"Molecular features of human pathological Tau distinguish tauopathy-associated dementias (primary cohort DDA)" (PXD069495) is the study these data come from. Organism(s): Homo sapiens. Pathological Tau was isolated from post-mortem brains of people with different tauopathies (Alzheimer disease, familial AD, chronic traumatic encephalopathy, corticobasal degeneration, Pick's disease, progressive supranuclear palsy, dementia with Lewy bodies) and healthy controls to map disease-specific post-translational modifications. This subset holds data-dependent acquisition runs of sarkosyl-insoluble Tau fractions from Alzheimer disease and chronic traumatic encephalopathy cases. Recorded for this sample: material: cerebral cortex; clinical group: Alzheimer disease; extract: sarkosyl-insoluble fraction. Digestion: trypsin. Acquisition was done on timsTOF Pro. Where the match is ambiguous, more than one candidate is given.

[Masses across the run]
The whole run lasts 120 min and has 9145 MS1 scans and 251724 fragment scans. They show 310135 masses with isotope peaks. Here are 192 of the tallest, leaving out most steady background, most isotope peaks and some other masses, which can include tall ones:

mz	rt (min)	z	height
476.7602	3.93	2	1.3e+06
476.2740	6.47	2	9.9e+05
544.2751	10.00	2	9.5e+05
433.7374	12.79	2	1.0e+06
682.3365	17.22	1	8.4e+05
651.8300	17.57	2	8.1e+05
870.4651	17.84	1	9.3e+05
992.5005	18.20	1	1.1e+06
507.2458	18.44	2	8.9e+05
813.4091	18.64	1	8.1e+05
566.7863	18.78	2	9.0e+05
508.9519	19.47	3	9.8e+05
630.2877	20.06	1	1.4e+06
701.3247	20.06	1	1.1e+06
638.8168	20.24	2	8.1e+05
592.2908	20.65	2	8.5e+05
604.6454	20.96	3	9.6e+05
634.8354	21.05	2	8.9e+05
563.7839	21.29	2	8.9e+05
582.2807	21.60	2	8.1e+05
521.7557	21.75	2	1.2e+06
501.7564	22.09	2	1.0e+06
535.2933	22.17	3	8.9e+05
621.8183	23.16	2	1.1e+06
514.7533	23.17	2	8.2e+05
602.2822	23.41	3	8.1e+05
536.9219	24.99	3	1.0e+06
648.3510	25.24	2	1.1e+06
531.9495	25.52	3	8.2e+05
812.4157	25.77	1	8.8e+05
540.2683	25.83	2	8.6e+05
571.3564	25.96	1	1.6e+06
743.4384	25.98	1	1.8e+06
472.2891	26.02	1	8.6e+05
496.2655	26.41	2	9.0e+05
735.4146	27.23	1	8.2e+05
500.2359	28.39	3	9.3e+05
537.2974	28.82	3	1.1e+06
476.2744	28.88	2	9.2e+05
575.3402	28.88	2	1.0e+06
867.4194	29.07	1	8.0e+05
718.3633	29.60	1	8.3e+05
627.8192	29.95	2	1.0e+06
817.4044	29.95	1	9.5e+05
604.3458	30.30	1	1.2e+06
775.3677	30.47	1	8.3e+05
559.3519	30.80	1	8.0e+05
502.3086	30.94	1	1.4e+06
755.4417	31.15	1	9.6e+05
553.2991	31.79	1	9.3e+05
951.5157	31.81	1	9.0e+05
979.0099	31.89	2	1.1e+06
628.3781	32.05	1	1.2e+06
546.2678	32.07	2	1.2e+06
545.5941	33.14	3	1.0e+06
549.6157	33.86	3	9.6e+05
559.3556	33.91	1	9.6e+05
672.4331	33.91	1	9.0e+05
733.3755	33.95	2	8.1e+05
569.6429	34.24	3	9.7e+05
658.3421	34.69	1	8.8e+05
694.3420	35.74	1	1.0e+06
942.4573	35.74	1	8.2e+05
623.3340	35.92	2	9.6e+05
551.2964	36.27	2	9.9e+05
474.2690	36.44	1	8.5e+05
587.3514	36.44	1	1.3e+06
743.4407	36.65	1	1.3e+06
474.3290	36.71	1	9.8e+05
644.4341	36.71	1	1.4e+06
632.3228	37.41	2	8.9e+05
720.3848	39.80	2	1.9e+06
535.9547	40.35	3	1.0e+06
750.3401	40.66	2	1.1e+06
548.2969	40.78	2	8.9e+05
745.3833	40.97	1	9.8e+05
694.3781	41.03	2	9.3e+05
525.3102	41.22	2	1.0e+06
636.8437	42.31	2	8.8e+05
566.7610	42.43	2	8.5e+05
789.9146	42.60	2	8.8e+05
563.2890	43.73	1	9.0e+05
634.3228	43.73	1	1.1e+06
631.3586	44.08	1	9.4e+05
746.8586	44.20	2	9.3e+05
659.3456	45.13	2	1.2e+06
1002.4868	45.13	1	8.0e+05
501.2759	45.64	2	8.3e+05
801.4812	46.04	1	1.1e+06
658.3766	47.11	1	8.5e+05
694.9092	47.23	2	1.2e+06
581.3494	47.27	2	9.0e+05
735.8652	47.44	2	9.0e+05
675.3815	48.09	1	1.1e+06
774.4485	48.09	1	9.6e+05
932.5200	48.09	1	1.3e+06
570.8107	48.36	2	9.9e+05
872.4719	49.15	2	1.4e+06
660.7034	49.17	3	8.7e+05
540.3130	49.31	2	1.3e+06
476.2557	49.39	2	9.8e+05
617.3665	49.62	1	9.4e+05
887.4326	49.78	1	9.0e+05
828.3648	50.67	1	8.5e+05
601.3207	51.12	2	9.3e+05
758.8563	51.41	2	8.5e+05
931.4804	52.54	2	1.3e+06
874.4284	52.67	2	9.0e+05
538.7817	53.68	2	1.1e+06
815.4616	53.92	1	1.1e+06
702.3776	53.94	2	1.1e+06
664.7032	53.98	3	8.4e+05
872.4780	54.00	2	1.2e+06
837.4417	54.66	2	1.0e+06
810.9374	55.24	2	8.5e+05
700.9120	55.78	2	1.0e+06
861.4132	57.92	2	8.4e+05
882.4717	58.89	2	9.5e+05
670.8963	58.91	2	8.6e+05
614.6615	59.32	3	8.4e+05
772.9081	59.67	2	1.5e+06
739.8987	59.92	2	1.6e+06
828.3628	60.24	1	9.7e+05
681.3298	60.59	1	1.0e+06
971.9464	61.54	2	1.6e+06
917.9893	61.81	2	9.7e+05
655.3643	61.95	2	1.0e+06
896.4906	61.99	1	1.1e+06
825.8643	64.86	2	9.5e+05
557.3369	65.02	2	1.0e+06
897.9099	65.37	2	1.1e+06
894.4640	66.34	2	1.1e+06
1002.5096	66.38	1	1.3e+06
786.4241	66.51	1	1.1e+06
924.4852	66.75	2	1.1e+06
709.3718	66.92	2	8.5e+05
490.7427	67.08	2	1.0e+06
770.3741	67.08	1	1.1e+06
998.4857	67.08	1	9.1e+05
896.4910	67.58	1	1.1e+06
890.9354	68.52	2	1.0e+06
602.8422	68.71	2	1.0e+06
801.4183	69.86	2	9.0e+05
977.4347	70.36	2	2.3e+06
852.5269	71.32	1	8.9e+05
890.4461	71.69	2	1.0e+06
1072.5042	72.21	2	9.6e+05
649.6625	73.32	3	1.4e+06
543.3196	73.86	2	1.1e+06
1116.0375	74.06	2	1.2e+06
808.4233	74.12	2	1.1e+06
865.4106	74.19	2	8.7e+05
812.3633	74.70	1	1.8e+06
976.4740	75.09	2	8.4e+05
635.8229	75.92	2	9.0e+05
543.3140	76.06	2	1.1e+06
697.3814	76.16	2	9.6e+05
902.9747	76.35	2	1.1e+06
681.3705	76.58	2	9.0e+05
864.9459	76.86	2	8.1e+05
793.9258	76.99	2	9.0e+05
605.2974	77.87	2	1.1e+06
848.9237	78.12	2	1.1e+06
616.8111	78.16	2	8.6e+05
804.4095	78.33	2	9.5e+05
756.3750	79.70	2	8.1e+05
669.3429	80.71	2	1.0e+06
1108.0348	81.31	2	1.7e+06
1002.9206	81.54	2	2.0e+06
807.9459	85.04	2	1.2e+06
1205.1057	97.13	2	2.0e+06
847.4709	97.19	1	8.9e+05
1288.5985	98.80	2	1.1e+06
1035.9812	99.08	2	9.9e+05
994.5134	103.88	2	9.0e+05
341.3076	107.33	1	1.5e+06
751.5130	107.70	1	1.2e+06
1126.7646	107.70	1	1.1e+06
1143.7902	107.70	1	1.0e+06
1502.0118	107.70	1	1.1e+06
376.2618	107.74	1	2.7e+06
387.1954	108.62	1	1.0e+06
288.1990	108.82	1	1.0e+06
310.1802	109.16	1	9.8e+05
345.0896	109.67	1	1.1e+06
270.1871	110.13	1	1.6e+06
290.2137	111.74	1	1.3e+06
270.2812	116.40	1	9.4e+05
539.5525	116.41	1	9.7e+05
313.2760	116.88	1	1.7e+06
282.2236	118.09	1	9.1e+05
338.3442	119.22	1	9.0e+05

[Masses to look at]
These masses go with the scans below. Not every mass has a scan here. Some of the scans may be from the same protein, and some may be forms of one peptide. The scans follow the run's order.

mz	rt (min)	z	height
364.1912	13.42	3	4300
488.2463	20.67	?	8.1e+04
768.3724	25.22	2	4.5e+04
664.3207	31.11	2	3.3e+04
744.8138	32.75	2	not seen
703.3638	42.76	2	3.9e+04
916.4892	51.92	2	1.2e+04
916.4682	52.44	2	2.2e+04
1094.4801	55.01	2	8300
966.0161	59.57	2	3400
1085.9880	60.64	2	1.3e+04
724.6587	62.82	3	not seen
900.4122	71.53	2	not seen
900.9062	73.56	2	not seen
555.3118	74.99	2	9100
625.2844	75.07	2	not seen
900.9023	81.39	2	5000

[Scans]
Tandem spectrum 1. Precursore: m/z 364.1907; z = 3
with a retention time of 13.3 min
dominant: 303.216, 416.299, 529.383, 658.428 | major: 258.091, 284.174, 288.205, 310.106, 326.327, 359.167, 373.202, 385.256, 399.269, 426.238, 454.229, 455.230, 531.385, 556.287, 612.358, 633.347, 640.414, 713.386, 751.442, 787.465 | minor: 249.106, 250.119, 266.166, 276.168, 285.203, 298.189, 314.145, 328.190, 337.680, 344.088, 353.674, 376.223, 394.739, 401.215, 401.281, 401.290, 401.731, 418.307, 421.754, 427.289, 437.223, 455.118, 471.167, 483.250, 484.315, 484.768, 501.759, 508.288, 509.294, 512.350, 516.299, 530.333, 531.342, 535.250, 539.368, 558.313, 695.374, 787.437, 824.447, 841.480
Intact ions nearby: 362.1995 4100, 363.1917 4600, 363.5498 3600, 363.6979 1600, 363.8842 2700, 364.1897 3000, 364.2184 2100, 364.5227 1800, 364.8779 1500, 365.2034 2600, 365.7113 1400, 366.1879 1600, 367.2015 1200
Peak labels:
y2-H2O+: 285.203
y2+: 303.216
y3-NH3+: 399.269
y3+: 416.299
y4-NH3+: 512.350
y4+: 529.383
y5-H2O+: 640.414
y5+: 658.428
y6+: 787.465
Likeliest peptide: EC(pam)EEIIRK (probable)

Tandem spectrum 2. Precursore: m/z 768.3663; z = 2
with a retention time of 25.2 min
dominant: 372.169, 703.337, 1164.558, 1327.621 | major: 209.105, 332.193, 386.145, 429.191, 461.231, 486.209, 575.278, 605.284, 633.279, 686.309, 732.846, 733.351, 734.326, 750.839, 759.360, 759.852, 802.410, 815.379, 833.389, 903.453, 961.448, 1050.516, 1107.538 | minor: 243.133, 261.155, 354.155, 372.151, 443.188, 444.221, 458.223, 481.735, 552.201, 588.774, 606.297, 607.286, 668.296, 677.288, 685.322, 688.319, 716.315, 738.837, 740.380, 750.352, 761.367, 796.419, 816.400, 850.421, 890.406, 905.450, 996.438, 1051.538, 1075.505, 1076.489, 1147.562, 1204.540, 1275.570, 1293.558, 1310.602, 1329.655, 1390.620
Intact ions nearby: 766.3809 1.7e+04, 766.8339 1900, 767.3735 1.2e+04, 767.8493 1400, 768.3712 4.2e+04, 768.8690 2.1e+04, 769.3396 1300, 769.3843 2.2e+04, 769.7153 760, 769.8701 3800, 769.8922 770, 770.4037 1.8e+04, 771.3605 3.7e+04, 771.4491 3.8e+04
Peak labels:
b2+: 209.105
y2+: 261.155
y3+: 332.193
b3-H2O+: 354.155
QNE internal: 372.151
b3+: 372.169
b4+: 429.191
QNEA internal: 443.188
y4+: 461.231
b5+: 486.209
y5+: 575.278
a6+: 605.284
b6+: 633.279
y6-H2O+: 685.322
y6-NH3+: 686.309
y6+: 703.337
b7-H2O+: 716.315
y13++: 732.846
y13++ 13C: 733.351
b7+: 734.326
precursor-H2O++: 759.360
precursor-NH3++: 759.852
y7+: 802.410
b8-H2O+: 815.379
b8+: 833.389
y8+: 903.453
b9+: 961.448
y9+: 1050.516
b10+: 1075.505
y10+: 1107.538
y11+: 1164.558
b11+: 1204.540
b12+: 1275.570
y12-NH3+: 1310.602
y12+: 1327.621
Likeliest peptide: AHYGGFTVQNEANK (secure)

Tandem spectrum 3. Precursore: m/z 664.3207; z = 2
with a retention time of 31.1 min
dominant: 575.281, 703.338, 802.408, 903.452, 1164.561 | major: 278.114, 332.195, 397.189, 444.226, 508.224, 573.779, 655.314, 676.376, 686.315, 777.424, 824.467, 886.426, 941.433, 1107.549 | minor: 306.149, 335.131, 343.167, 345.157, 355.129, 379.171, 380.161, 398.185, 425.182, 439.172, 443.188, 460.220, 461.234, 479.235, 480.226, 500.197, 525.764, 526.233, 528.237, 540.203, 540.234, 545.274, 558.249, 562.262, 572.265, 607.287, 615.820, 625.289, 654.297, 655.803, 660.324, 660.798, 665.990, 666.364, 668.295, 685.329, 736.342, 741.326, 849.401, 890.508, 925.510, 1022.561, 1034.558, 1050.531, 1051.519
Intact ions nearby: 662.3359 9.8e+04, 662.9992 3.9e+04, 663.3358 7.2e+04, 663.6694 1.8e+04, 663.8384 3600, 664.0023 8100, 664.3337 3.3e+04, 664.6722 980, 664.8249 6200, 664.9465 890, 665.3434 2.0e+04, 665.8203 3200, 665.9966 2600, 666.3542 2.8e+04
Against scan 2, the neutral mass is about 208.09 Da lighter. Recurring here: scan 2's y4+, y5+, y6+, y7+, y8+, y9+, y10+ and y11+. Shifted by that mass: scan 2's b5+ to 278.114 (b3+ here), b6+ to 425.182 (b4+ here), b7+ to 526.233 (b5+ here), b8+ to 625.289 (b6+ here).
Peak labels:
b3+: 278.114
y3+: 332.195
y6-H2O++: 343.167
a4+: 397.189
b4+: 425.182
QNEA internal: 443.188
y4+: 461.234
b5-H2O+: 508.224
y9++: 525.764
b5+: 526.233
y10-H2O++: 545.274
y5-NH3+: 558.249
y11-H2O++: 573.779
y5+: 575.281
b6-H2O+: 607.287
b6+: 625.289
precursor-H2O++: 655.314
precursor-NH3++: 655.803
y6-H2O+: 685.329
y6-NH3+: 686.315
y6+: 703.338
b7-NH3+: 736.342
y7+: 802.408
b8-H2O+: 849.401
y8-NH3+: 886.426
y8+: 903.452
y9+: 1050.531
y10+: 1107.549
y11+: 1164.561
Likeliest peptide: YGGFTVQNEANK (secure)

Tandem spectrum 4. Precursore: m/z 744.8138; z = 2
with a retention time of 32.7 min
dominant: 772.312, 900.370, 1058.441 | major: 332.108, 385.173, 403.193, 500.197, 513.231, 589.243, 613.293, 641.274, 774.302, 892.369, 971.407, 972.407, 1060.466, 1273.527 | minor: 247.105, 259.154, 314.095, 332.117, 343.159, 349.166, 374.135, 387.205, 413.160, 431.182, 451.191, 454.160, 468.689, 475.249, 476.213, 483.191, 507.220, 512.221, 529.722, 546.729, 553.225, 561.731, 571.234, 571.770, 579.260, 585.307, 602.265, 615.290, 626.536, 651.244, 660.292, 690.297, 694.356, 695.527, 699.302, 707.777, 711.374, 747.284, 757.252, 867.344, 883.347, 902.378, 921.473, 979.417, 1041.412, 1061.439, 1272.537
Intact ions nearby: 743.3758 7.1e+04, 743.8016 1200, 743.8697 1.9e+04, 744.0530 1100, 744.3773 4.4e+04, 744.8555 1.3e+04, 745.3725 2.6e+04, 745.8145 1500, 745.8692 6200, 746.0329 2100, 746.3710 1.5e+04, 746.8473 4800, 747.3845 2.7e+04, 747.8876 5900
Peak labels:
b3-H2O+: 314.095
b3+: 332.108
y2+: 349.166
b4-H2O+: 413.160
b4+: 431.182
b5-H2O+: 500.197
y3+: 512.221
y8++: 529.722
b6-H2O+: 571.234
y9++: 579.260
b6+: 589.243
y4+: 641.274
b7-H2O+: 699.302
y5+: 772.312
y6-NH3+: 883.347
y6+: 900.370
y7+: 971.407
y8-NH3+: 1041.412
y8+: 1058.441
y10+: 1272.537
Likeliest peptide: ESDVSAQMEYC(pam)R (secure)

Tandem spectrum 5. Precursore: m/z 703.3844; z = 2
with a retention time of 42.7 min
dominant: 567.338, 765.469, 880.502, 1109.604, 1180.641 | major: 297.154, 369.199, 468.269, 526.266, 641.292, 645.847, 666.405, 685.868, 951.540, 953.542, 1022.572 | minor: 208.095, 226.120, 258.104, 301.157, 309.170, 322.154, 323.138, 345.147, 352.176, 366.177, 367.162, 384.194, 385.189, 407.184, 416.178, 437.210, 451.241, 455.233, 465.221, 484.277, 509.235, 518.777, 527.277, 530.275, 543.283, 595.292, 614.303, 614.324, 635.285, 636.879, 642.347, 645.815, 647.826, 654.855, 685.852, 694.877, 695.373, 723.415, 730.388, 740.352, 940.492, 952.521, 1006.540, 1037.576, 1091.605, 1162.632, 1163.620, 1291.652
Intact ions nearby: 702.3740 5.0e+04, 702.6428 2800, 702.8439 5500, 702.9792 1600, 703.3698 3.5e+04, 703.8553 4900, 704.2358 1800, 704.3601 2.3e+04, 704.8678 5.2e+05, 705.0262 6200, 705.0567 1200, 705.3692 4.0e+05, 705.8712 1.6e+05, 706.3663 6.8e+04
Peak labels:
b2+: 226.120
b3+: 297.154
y3-NH3+: 352.176
b4-H2O+: 366.177
b4-NH3+: 367.162
y3+: 369.199
b4+: 384.194
b5-H2O+: 437.210
y4-NH3+: 451.241
b5+: 455.233
y4+: 468.269
b6-NH3+: 509.235
b6+: 526.266
y5+: 567.338
b7+: 641.292
y13-H2O++: 645.847
y13++: 654.855
y6+: 666.405
precursor-NH3++: 694.877
precursor-NH3++ 13C: 695.373
b8+: 740.352
y7+: 765.469
y8+: 880.502
y9+: 951.540
y10+: 1022.572
b11+: 1037.576
y11-H2O+: 1091.605
y11+: 1109.604
y12-H2O+: 1162.632
y12-NH3+: 1163.620
y12+: 1180.641
y13-NH3+: 1291.652
Likeliest peptide: PQASAADVVVVHGR (secure)

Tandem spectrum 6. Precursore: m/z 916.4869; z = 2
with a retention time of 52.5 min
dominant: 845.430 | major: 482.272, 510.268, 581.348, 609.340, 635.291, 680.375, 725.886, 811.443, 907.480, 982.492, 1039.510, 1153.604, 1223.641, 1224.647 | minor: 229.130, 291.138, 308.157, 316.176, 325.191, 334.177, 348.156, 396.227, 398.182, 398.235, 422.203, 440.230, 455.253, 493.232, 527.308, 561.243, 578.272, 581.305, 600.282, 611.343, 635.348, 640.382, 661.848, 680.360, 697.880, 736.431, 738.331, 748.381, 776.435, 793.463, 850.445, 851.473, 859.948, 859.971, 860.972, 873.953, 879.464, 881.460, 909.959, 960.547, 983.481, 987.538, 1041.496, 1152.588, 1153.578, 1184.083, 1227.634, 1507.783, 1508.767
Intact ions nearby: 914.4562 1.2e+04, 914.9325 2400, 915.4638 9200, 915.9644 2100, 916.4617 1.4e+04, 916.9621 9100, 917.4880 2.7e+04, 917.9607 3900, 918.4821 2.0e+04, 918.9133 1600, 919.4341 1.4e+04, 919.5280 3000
Peak labels:
y2-NH3+: 229.130
b3-NH3+: 308.157
b3+: 325.191
PLGGA internal: 396.227
b5-NH3+: 422.203
a6+: 482.272
b6+: 510.268
y5-NH3+: 561.243
y5+: 578.272
PLGC(pam)TG internal: 600.282
b7+: 609.340
y6+: 635.291
y13++: 661.848
b8+: 680.375
y15++: 725.886
y7+: 748.381
b9-NH3+: 776.435
b9+: 793.463
y8+: 845.430
y18-H2O++: 850.445
precursor-H2O++: 907.480
y9+: 982.492
b11+: 987.538
y10+: 1039.510
y11+: 1152.588
y12+: 1223.641
y12+ 13C: 1224.647
y16+: 1507.783
Likeliest peptide: NPLGGAVALGHPLGC(pam)TGAR (secure)

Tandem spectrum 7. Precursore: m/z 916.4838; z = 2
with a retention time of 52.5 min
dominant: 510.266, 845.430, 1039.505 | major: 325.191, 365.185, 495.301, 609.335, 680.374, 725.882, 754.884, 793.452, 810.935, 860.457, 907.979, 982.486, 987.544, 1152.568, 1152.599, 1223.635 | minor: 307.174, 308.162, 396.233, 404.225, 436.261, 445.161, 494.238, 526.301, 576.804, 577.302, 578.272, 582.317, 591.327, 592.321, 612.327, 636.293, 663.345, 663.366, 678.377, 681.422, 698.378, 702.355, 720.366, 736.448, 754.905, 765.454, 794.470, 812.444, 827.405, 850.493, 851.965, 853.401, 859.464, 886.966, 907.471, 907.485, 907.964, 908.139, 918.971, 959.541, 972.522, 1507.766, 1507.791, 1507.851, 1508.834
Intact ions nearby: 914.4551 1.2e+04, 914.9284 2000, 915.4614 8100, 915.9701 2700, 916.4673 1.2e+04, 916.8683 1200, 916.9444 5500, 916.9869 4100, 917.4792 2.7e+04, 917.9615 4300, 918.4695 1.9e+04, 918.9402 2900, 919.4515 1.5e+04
The same precursor as scan 6 and at about the same time. The peaks in common include that scan's y5+, y8+, y9+, y10+, y11+, y12+, y15++ and y16+.
Peak labels:
b3-H2O+: 307.174
b3-NH3+: 308.162
b3+: 325.191
b4-NH3+: 365.185
y4+: 404.225
b6+: 510.266
y11++: 576.804
y5+: 578.272
b7-H2O+: 591.327
b7+: 609.335
y12++: 612.327
b8-NH3+: 663.345
b8+: 680.374
y15++: 725.882
b9+: 793.452
y17++: 810.935
y8-H2O+: 827.405
y8+: 845.430
b10+: 850.493
y18++: 859.464
precursor-H2O++: 907.485
precursor-NH3++: 907.964
a11+: 959.541
y9+: 982.486
b11+: 987.544
y10+: 1039.505
y11+: 1152.599
y12+: 1223.635
y16+: 1507.791
Likeliest peptide: NPLGGAVALGHPLGC(pam)TGAR (secure)

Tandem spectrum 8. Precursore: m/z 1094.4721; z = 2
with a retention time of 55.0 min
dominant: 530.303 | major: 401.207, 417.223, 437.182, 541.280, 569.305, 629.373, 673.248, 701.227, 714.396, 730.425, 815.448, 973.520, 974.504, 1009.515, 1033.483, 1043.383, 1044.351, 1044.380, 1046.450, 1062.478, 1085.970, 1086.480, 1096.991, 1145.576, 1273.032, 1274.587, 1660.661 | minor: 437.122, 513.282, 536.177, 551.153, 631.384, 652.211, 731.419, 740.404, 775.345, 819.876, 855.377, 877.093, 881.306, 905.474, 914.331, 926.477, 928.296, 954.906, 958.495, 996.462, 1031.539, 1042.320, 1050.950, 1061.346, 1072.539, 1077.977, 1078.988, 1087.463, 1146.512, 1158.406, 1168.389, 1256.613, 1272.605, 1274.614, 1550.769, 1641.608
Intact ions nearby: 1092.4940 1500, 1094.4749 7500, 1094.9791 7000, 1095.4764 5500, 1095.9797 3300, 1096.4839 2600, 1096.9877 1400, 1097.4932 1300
Peak labels:
y3+: 417.223
b3+: 437.182
y4-NH3+: 513.282
y4+: 530.303
y5+: 629.373
y6+: 730.425
b7+: 914.331
y16-NH3++: 954.906
y8+: 973.520
b8+: 1043.383
b8+ 13C: 1044.380
precursor-CH4SO++: 1062.478
precursor-NH3++: 1085.970
precursor-NH3++ 13C: 1086.480
y10+: 1145.576
b9+: 1158.406
y11-H2O+: 1256.613
y11+: 1274.614
b14-NH3+: 1641.608
Likeliest peptide: VYC(pam)DM(ox)NTEN(deam)GGWTVIQNR (favoured)

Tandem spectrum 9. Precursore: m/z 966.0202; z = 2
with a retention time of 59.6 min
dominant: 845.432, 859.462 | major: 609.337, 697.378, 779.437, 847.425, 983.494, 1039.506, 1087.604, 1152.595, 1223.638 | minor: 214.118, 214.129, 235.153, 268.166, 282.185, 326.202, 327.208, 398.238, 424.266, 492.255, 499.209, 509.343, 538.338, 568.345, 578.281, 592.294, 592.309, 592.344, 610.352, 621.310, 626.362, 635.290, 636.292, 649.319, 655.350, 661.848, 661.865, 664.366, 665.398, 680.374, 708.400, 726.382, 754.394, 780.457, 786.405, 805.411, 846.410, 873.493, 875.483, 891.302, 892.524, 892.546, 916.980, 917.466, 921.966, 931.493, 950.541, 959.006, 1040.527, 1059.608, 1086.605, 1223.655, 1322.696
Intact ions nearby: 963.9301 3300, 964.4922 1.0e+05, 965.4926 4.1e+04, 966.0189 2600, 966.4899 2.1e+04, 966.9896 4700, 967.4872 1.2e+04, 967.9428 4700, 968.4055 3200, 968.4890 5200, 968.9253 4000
Against scan 6, this peptide measures about 99.07 Da heavier. The peaks in common include that scan's y5+, y6+, y8+, y10+, y11+, y12+ and y13++. Shifted by that mass: scan 6's b6+ to 609.337 (b7+ here), b7+ to 708.400 (b8+ here), b8+ to 779.437 (b9+ here), b9+ to 892.524 (b10+ here), b11+ to 1086.605 (b12+ here).
Peak labels:
b2+: 214.118
PLG internal: 268.166
y5+: 578.281
b7-NH3+: 592.309
b13++: 592.344
b7+: 609.337
y6+: 635.290
y13++: 661.848
y14++: 697.378
b8+: 708.400
y16++: 754.394
b9+: 779.437
y8+: 845.432
y18++: 859.462
b10-NH3+: 875.483
b10+: 892.524
y10+: 1039.506
b12+: 1086.605
y11+: 1152.595
y12+: 1223.638
y13+: 1322.696
Likeliest peptide: VNPLGGAVALGHPLGC(pam)TGAR (secure)

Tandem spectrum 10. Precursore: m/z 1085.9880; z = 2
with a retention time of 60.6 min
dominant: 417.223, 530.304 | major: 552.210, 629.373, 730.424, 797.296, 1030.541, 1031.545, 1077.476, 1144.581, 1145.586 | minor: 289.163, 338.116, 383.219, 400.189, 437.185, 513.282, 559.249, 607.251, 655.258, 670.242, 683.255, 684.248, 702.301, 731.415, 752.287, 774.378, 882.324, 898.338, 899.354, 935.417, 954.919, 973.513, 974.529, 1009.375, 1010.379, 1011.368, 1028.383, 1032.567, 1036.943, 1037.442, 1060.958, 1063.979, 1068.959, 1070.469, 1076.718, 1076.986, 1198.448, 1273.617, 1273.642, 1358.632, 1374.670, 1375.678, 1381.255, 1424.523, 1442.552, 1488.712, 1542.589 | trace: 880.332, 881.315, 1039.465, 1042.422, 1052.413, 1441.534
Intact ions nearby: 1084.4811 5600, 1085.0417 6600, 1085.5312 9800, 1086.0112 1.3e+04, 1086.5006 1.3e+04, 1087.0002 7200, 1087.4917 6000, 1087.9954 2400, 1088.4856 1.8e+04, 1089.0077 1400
Peak labels:
y2+: 289.163
YC(pam) internal: 338.116
y3-NH3+: 400.189
y3+: 417.223
b3+: 437.185
y4-NH3+: 513.282
y4+: 530.304
b4+: 552.210
y5+: 629.373
a5+: 655.258
b5+: 683.255
y6+: 730.424
b6+: 797.296
b7-H2O+: 880.332
b7-NH3+: 881.315
b7+: 898.338
y16++: 954.919
y8+: 973.513
b8-H2O+: 1009.375
b8-H2O+ 13C: 1010.379
y9+: 1030.541
y9+ 13C: 1031.545
precursor-H2O++: 1076.986
precursor-NH3++: 1077.476
y10+: 1144.581
y10+ 13C: 1145.586
b10+: 1198.448
y11+: 1273.617
y12+: 1374.670
y12+ 13C: 1375.678
b12-NH3+: 1424.523
b12+: 1441.534
y13+: 1488.712
b13+: 1542.589
Likeliest peptide: VYC(pam)DMNTENGGWTVIQNR (secure)

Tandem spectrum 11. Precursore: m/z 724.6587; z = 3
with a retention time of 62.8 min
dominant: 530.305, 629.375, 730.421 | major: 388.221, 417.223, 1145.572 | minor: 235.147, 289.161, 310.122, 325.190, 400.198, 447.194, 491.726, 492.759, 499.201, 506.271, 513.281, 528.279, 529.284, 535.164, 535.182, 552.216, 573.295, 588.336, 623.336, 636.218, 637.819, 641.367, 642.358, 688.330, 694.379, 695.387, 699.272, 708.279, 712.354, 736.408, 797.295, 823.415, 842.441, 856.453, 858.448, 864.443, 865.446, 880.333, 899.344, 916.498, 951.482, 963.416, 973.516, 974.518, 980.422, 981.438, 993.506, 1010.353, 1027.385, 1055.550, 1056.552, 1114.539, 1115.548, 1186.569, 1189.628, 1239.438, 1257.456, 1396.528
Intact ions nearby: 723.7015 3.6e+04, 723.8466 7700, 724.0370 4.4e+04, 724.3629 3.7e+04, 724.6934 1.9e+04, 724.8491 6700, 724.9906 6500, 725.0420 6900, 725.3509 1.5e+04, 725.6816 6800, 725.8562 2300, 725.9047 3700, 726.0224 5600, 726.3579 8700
Relative to scan 10, the neutral mass is about 0.99 Da heavier. Shared peaks include scan 10's b4+, b6+, y2+, y3+, y4+, y5+, y6+ and y8+. Shifted by that mass: scan 10's y10+ to 1145.572.
Peak labels:
a2+: 235.147
y2+: 289.161
y3-NH3+: 400.198
y3+: 417.223
y4-NH3+: 513.281
y4+: 530.305
C(pam)DMN internal: 535.164
b4+: 552.216
y10++: 573.295
y5+: 629.375
y11++: 637.819
y12++: 688.330
y6+: 730.421
b6+: 797.295
b7-H2O+: 880.333
y7+: 916.498
y8+: 973.516
b8-NH3+: 1010.353
b8+: 1027.385
y10+: 1145.572
b11-NH3+: 1239.438
Likeliest peptide: VYC(pam)DMNTEN(deam)GGWTVIQNR (probable)

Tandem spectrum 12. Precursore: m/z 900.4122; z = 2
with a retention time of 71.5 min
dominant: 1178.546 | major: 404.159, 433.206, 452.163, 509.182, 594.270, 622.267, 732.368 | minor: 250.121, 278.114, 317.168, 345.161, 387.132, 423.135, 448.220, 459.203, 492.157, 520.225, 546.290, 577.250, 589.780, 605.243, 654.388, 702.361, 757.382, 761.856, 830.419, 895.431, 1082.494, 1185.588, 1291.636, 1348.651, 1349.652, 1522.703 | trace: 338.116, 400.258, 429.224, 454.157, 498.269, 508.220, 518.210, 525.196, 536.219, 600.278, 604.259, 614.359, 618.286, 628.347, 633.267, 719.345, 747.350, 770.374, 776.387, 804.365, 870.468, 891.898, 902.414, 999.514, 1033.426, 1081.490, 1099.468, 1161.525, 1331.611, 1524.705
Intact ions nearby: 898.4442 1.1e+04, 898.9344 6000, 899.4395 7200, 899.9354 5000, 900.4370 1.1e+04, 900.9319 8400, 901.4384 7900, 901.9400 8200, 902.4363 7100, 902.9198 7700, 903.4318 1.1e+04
Peak labels:
a2+: 250.121
b2+: 278.114
YC(pam) internal: 338.116
C(pam)GL internal: 345.161
y4+: 433.206
y7++: 448.220
b3+: 452.163
b4-NH3+: 492.157
YC(pam)GL internal: 508.220
b4+: 509.182
GEYW internal: 536.219
y5+: 546.290
y10++: 589.780
a5+: 594.270
b5-H2O+: 604.259
b5-NH3+: 605.243
b5+: 622.267
PGEYW internal: 633.267
y6+: 732.368
y13++: 761.856
precursor-NH3++: 891.898
y7+: 895.431
y9+: 1081.490
y10-NH3+: 1161.525
y10+: 1178.546
y11+: 1291.636
y12+: 1348.651
y12+ 13C: 1349.652
y13+: 1522.703
Likeliest peptide: NYC(pam)GLPGEYWLGNDK (secure)

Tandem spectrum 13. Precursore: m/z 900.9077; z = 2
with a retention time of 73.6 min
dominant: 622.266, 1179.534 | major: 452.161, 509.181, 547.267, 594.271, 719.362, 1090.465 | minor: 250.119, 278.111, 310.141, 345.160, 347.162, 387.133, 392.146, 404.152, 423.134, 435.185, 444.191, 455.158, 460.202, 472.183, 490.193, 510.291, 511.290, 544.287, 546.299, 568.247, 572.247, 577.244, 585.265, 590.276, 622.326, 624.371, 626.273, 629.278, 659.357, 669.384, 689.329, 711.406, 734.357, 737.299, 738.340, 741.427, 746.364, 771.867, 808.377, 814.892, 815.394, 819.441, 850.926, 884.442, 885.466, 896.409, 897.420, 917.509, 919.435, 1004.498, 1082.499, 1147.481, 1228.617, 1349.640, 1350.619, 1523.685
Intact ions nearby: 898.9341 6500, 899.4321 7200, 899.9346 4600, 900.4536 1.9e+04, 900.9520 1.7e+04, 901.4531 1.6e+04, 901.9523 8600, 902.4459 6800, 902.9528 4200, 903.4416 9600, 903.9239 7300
Compared with scan 12, the neutral mass is about 0.99 Da heavier. The peaks in common include scan 12's b2+, b3+, b4+ and b5+. Shifted by that mass, divided by the ion's charge: scan 12's y5+ to 547.267, y7+ to 896.409, y10+ to 1179.534, y10++ to 590.276, y12+ to 1349.640.
Peak labels:
a2+: 250.119
b2+: 278.111
C(pam)GL internal: 345.160
b3+: 452.161
b4+: 509.181
y5+: 547.267
y10++: 590.276
a5+: 594.271
b5+: 622.266
y7+: 896.409
y7+ 13C: 897.420
y10+: 1179.534
y12+: 1349.640
y13+: 1523.685
Likeliest peptide: NYC(pam)GLPGEYWLGN(deam)DK (probable)

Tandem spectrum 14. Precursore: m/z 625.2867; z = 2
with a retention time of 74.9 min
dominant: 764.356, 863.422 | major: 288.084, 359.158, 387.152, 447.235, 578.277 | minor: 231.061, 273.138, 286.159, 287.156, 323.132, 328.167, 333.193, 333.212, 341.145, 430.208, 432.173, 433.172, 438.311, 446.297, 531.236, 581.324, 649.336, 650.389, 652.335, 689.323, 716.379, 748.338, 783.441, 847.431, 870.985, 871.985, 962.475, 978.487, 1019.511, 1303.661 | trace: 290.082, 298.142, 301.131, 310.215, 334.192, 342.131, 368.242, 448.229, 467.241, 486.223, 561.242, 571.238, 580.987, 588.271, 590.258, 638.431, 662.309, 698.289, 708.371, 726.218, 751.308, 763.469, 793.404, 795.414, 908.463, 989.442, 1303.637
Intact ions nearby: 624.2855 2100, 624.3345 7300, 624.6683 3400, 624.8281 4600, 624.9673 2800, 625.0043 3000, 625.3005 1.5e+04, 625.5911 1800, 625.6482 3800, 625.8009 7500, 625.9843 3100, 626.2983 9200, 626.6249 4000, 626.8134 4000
Peak labels:
b2+: 231.061
b3+: 288.084
NW internal: 301.131
y2+: 333.193
a4+: 359.158
b4+: 387.152
y3-NH3+: 430.208
WMN internal: 432.173
y3+: 447.235
b5+: 486.223
VWMN internal: 531.236
y4+: 578.277
y5+: 764.356
y6+: 863.422
y8+: 1019.511
Likeliest peptide: DDGVVWMNWK (secure)

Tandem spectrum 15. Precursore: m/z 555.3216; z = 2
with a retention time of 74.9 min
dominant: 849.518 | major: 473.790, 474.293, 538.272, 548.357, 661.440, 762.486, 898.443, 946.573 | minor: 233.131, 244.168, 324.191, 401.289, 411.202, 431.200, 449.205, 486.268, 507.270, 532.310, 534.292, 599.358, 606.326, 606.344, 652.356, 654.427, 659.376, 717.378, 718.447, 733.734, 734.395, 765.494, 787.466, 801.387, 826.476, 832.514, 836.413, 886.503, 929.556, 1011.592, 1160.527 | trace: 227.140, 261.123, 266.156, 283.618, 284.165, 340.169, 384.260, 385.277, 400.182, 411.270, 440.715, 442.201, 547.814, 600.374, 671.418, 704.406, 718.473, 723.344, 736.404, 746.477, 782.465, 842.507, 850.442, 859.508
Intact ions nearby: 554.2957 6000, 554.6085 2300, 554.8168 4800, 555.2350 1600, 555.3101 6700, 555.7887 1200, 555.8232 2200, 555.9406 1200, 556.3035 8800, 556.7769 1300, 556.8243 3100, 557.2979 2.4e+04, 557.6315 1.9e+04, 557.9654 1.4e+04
Peak labels:
a2+: 233.131
b2+: 261.123
y3-NH3+: 384.260
y3+: 401.289
b4+: 449.205
y8++: 473.790
y4+: 548.357
PSTLFL internal: 659.376
y5+: 661.440
y6+: 762.486
y7+: 849.518
y8+: 946.573
Likeliest peptide: YPSTLFLLR (secure)

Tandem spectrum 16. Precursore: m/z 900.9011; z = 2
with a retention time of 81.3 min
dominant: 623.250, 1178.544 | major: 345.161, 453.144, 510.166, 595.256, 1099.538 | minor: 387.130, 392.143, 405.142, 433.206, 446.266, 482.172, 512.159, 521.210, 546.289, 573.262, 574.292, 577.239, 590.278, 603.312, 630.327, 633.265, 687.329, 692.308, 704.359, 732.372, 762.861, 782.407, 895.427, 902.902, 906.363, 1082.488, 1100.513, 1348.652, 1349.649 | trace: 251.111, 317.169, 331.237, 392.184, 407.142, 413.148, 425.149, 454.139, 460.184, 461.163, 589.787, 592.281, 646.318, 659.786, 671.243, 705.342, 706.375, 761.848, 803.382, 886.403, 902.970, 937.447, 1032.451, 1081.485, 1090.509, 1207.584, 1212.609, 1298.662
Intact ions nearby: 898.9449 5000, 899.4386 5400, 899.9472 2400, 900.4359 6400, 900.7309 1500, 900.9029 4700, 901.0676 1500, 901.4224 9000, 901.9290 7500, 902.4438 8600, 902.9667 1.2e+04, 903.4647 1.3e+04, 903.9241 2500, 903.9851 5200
Relative to scan 12, the neutral mass is about 0.98 Da heavier. Shared peaks include that scan's y5+, y6+, y7+, y9+, y10+, y10++, y12+ and y13++. Shifted by that mass: that scan's b3+ to 453.144, b4+ to 510.166, b5+ to 623.250.
Peak labels:
C(pam)GL internal: 345.161
a3+: 425.149
y4+: 433.206
b3+: 453.144
a4+: 482.172
b4+: 510.166
y5+: 546.289
y10++: 589.787
a5+: 595.256
b5+: 623.250
PGEYW internal: 633.265
y11++: 646.318
y6+: 732.372
y13++: 761.848
y7+: 895.427
b8+: 906.363
y9+: 1081.485
y10+: 1178.544
y12+: 1348.652
y12+ 13C: 1349.649
Likeliest peptide: N(deam)YC(pam)GLPGEYWLGNDK (secure)

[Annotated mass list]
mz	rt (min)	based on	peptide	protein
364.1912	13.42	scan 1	EC(pam)EEIIRK	FGB
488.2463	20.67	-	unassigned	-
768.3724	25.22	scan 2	AHYGGFTVQNEANK	FGB
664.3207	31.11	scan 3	YGGFTVQNEANK	FGB
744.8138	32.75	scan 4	ESDVSAQMEYC(pam)R	FGB
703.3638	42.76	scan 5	PQASAADVVVVHGR	ACAA1
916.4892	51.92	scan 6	NPLGGAVALGHPLGC(pam)TGAR	ACAA1
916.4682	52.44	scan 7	NPLGGAVALGHPLGC(pam)TGAR	ACAA1
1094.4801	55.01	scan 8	VYC(pam)DM(ox)NTEN(deam)GGWTVIQNR (uncertain)	FGB, if the peptide is right
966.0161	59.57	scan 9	VNPLGGAVALGHPLGC(pam)TGAR	ACAA1
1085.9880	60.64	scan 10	VYC(pam)DMNTENGGWTVIQNR	FGB
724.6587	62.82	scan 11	VYC(pam)DMNTEN(deam)GGWTVIQNR	FGB
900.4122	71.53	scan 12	NYC(pam)GLPGEYWLGNDK	FGB
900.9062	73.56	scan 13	NYC(pam)GLPGEYWLGN(deam)DK	FGB
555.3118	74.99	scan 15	YPSTLFLLR	PPP3CB
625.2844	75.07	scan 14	DDGVVWMNWK	FGB
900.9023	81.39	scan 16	N(deam)YC(pam)GLPGEYWLGNDK	FGB

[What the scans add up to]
- Scans 1, 2, 3, 4, 10, 11, 12, 13, 14 and 16: 7 peptides of Fibrinogen beta chain (FGB, P02675). These scans cover residues 213-224, 240-247, 268-285, 314-328, 354-367 and 462-471 of its 491 residues. Scan 8 may belong here too.
- Scans 5, 6, 7 and 9: 3 peptides of 3-ketoacyl-CoA thiolase, peroxisomal (ACAA1, P09110). These scans cover residues 31-44 and 366-385 of its 424 residues.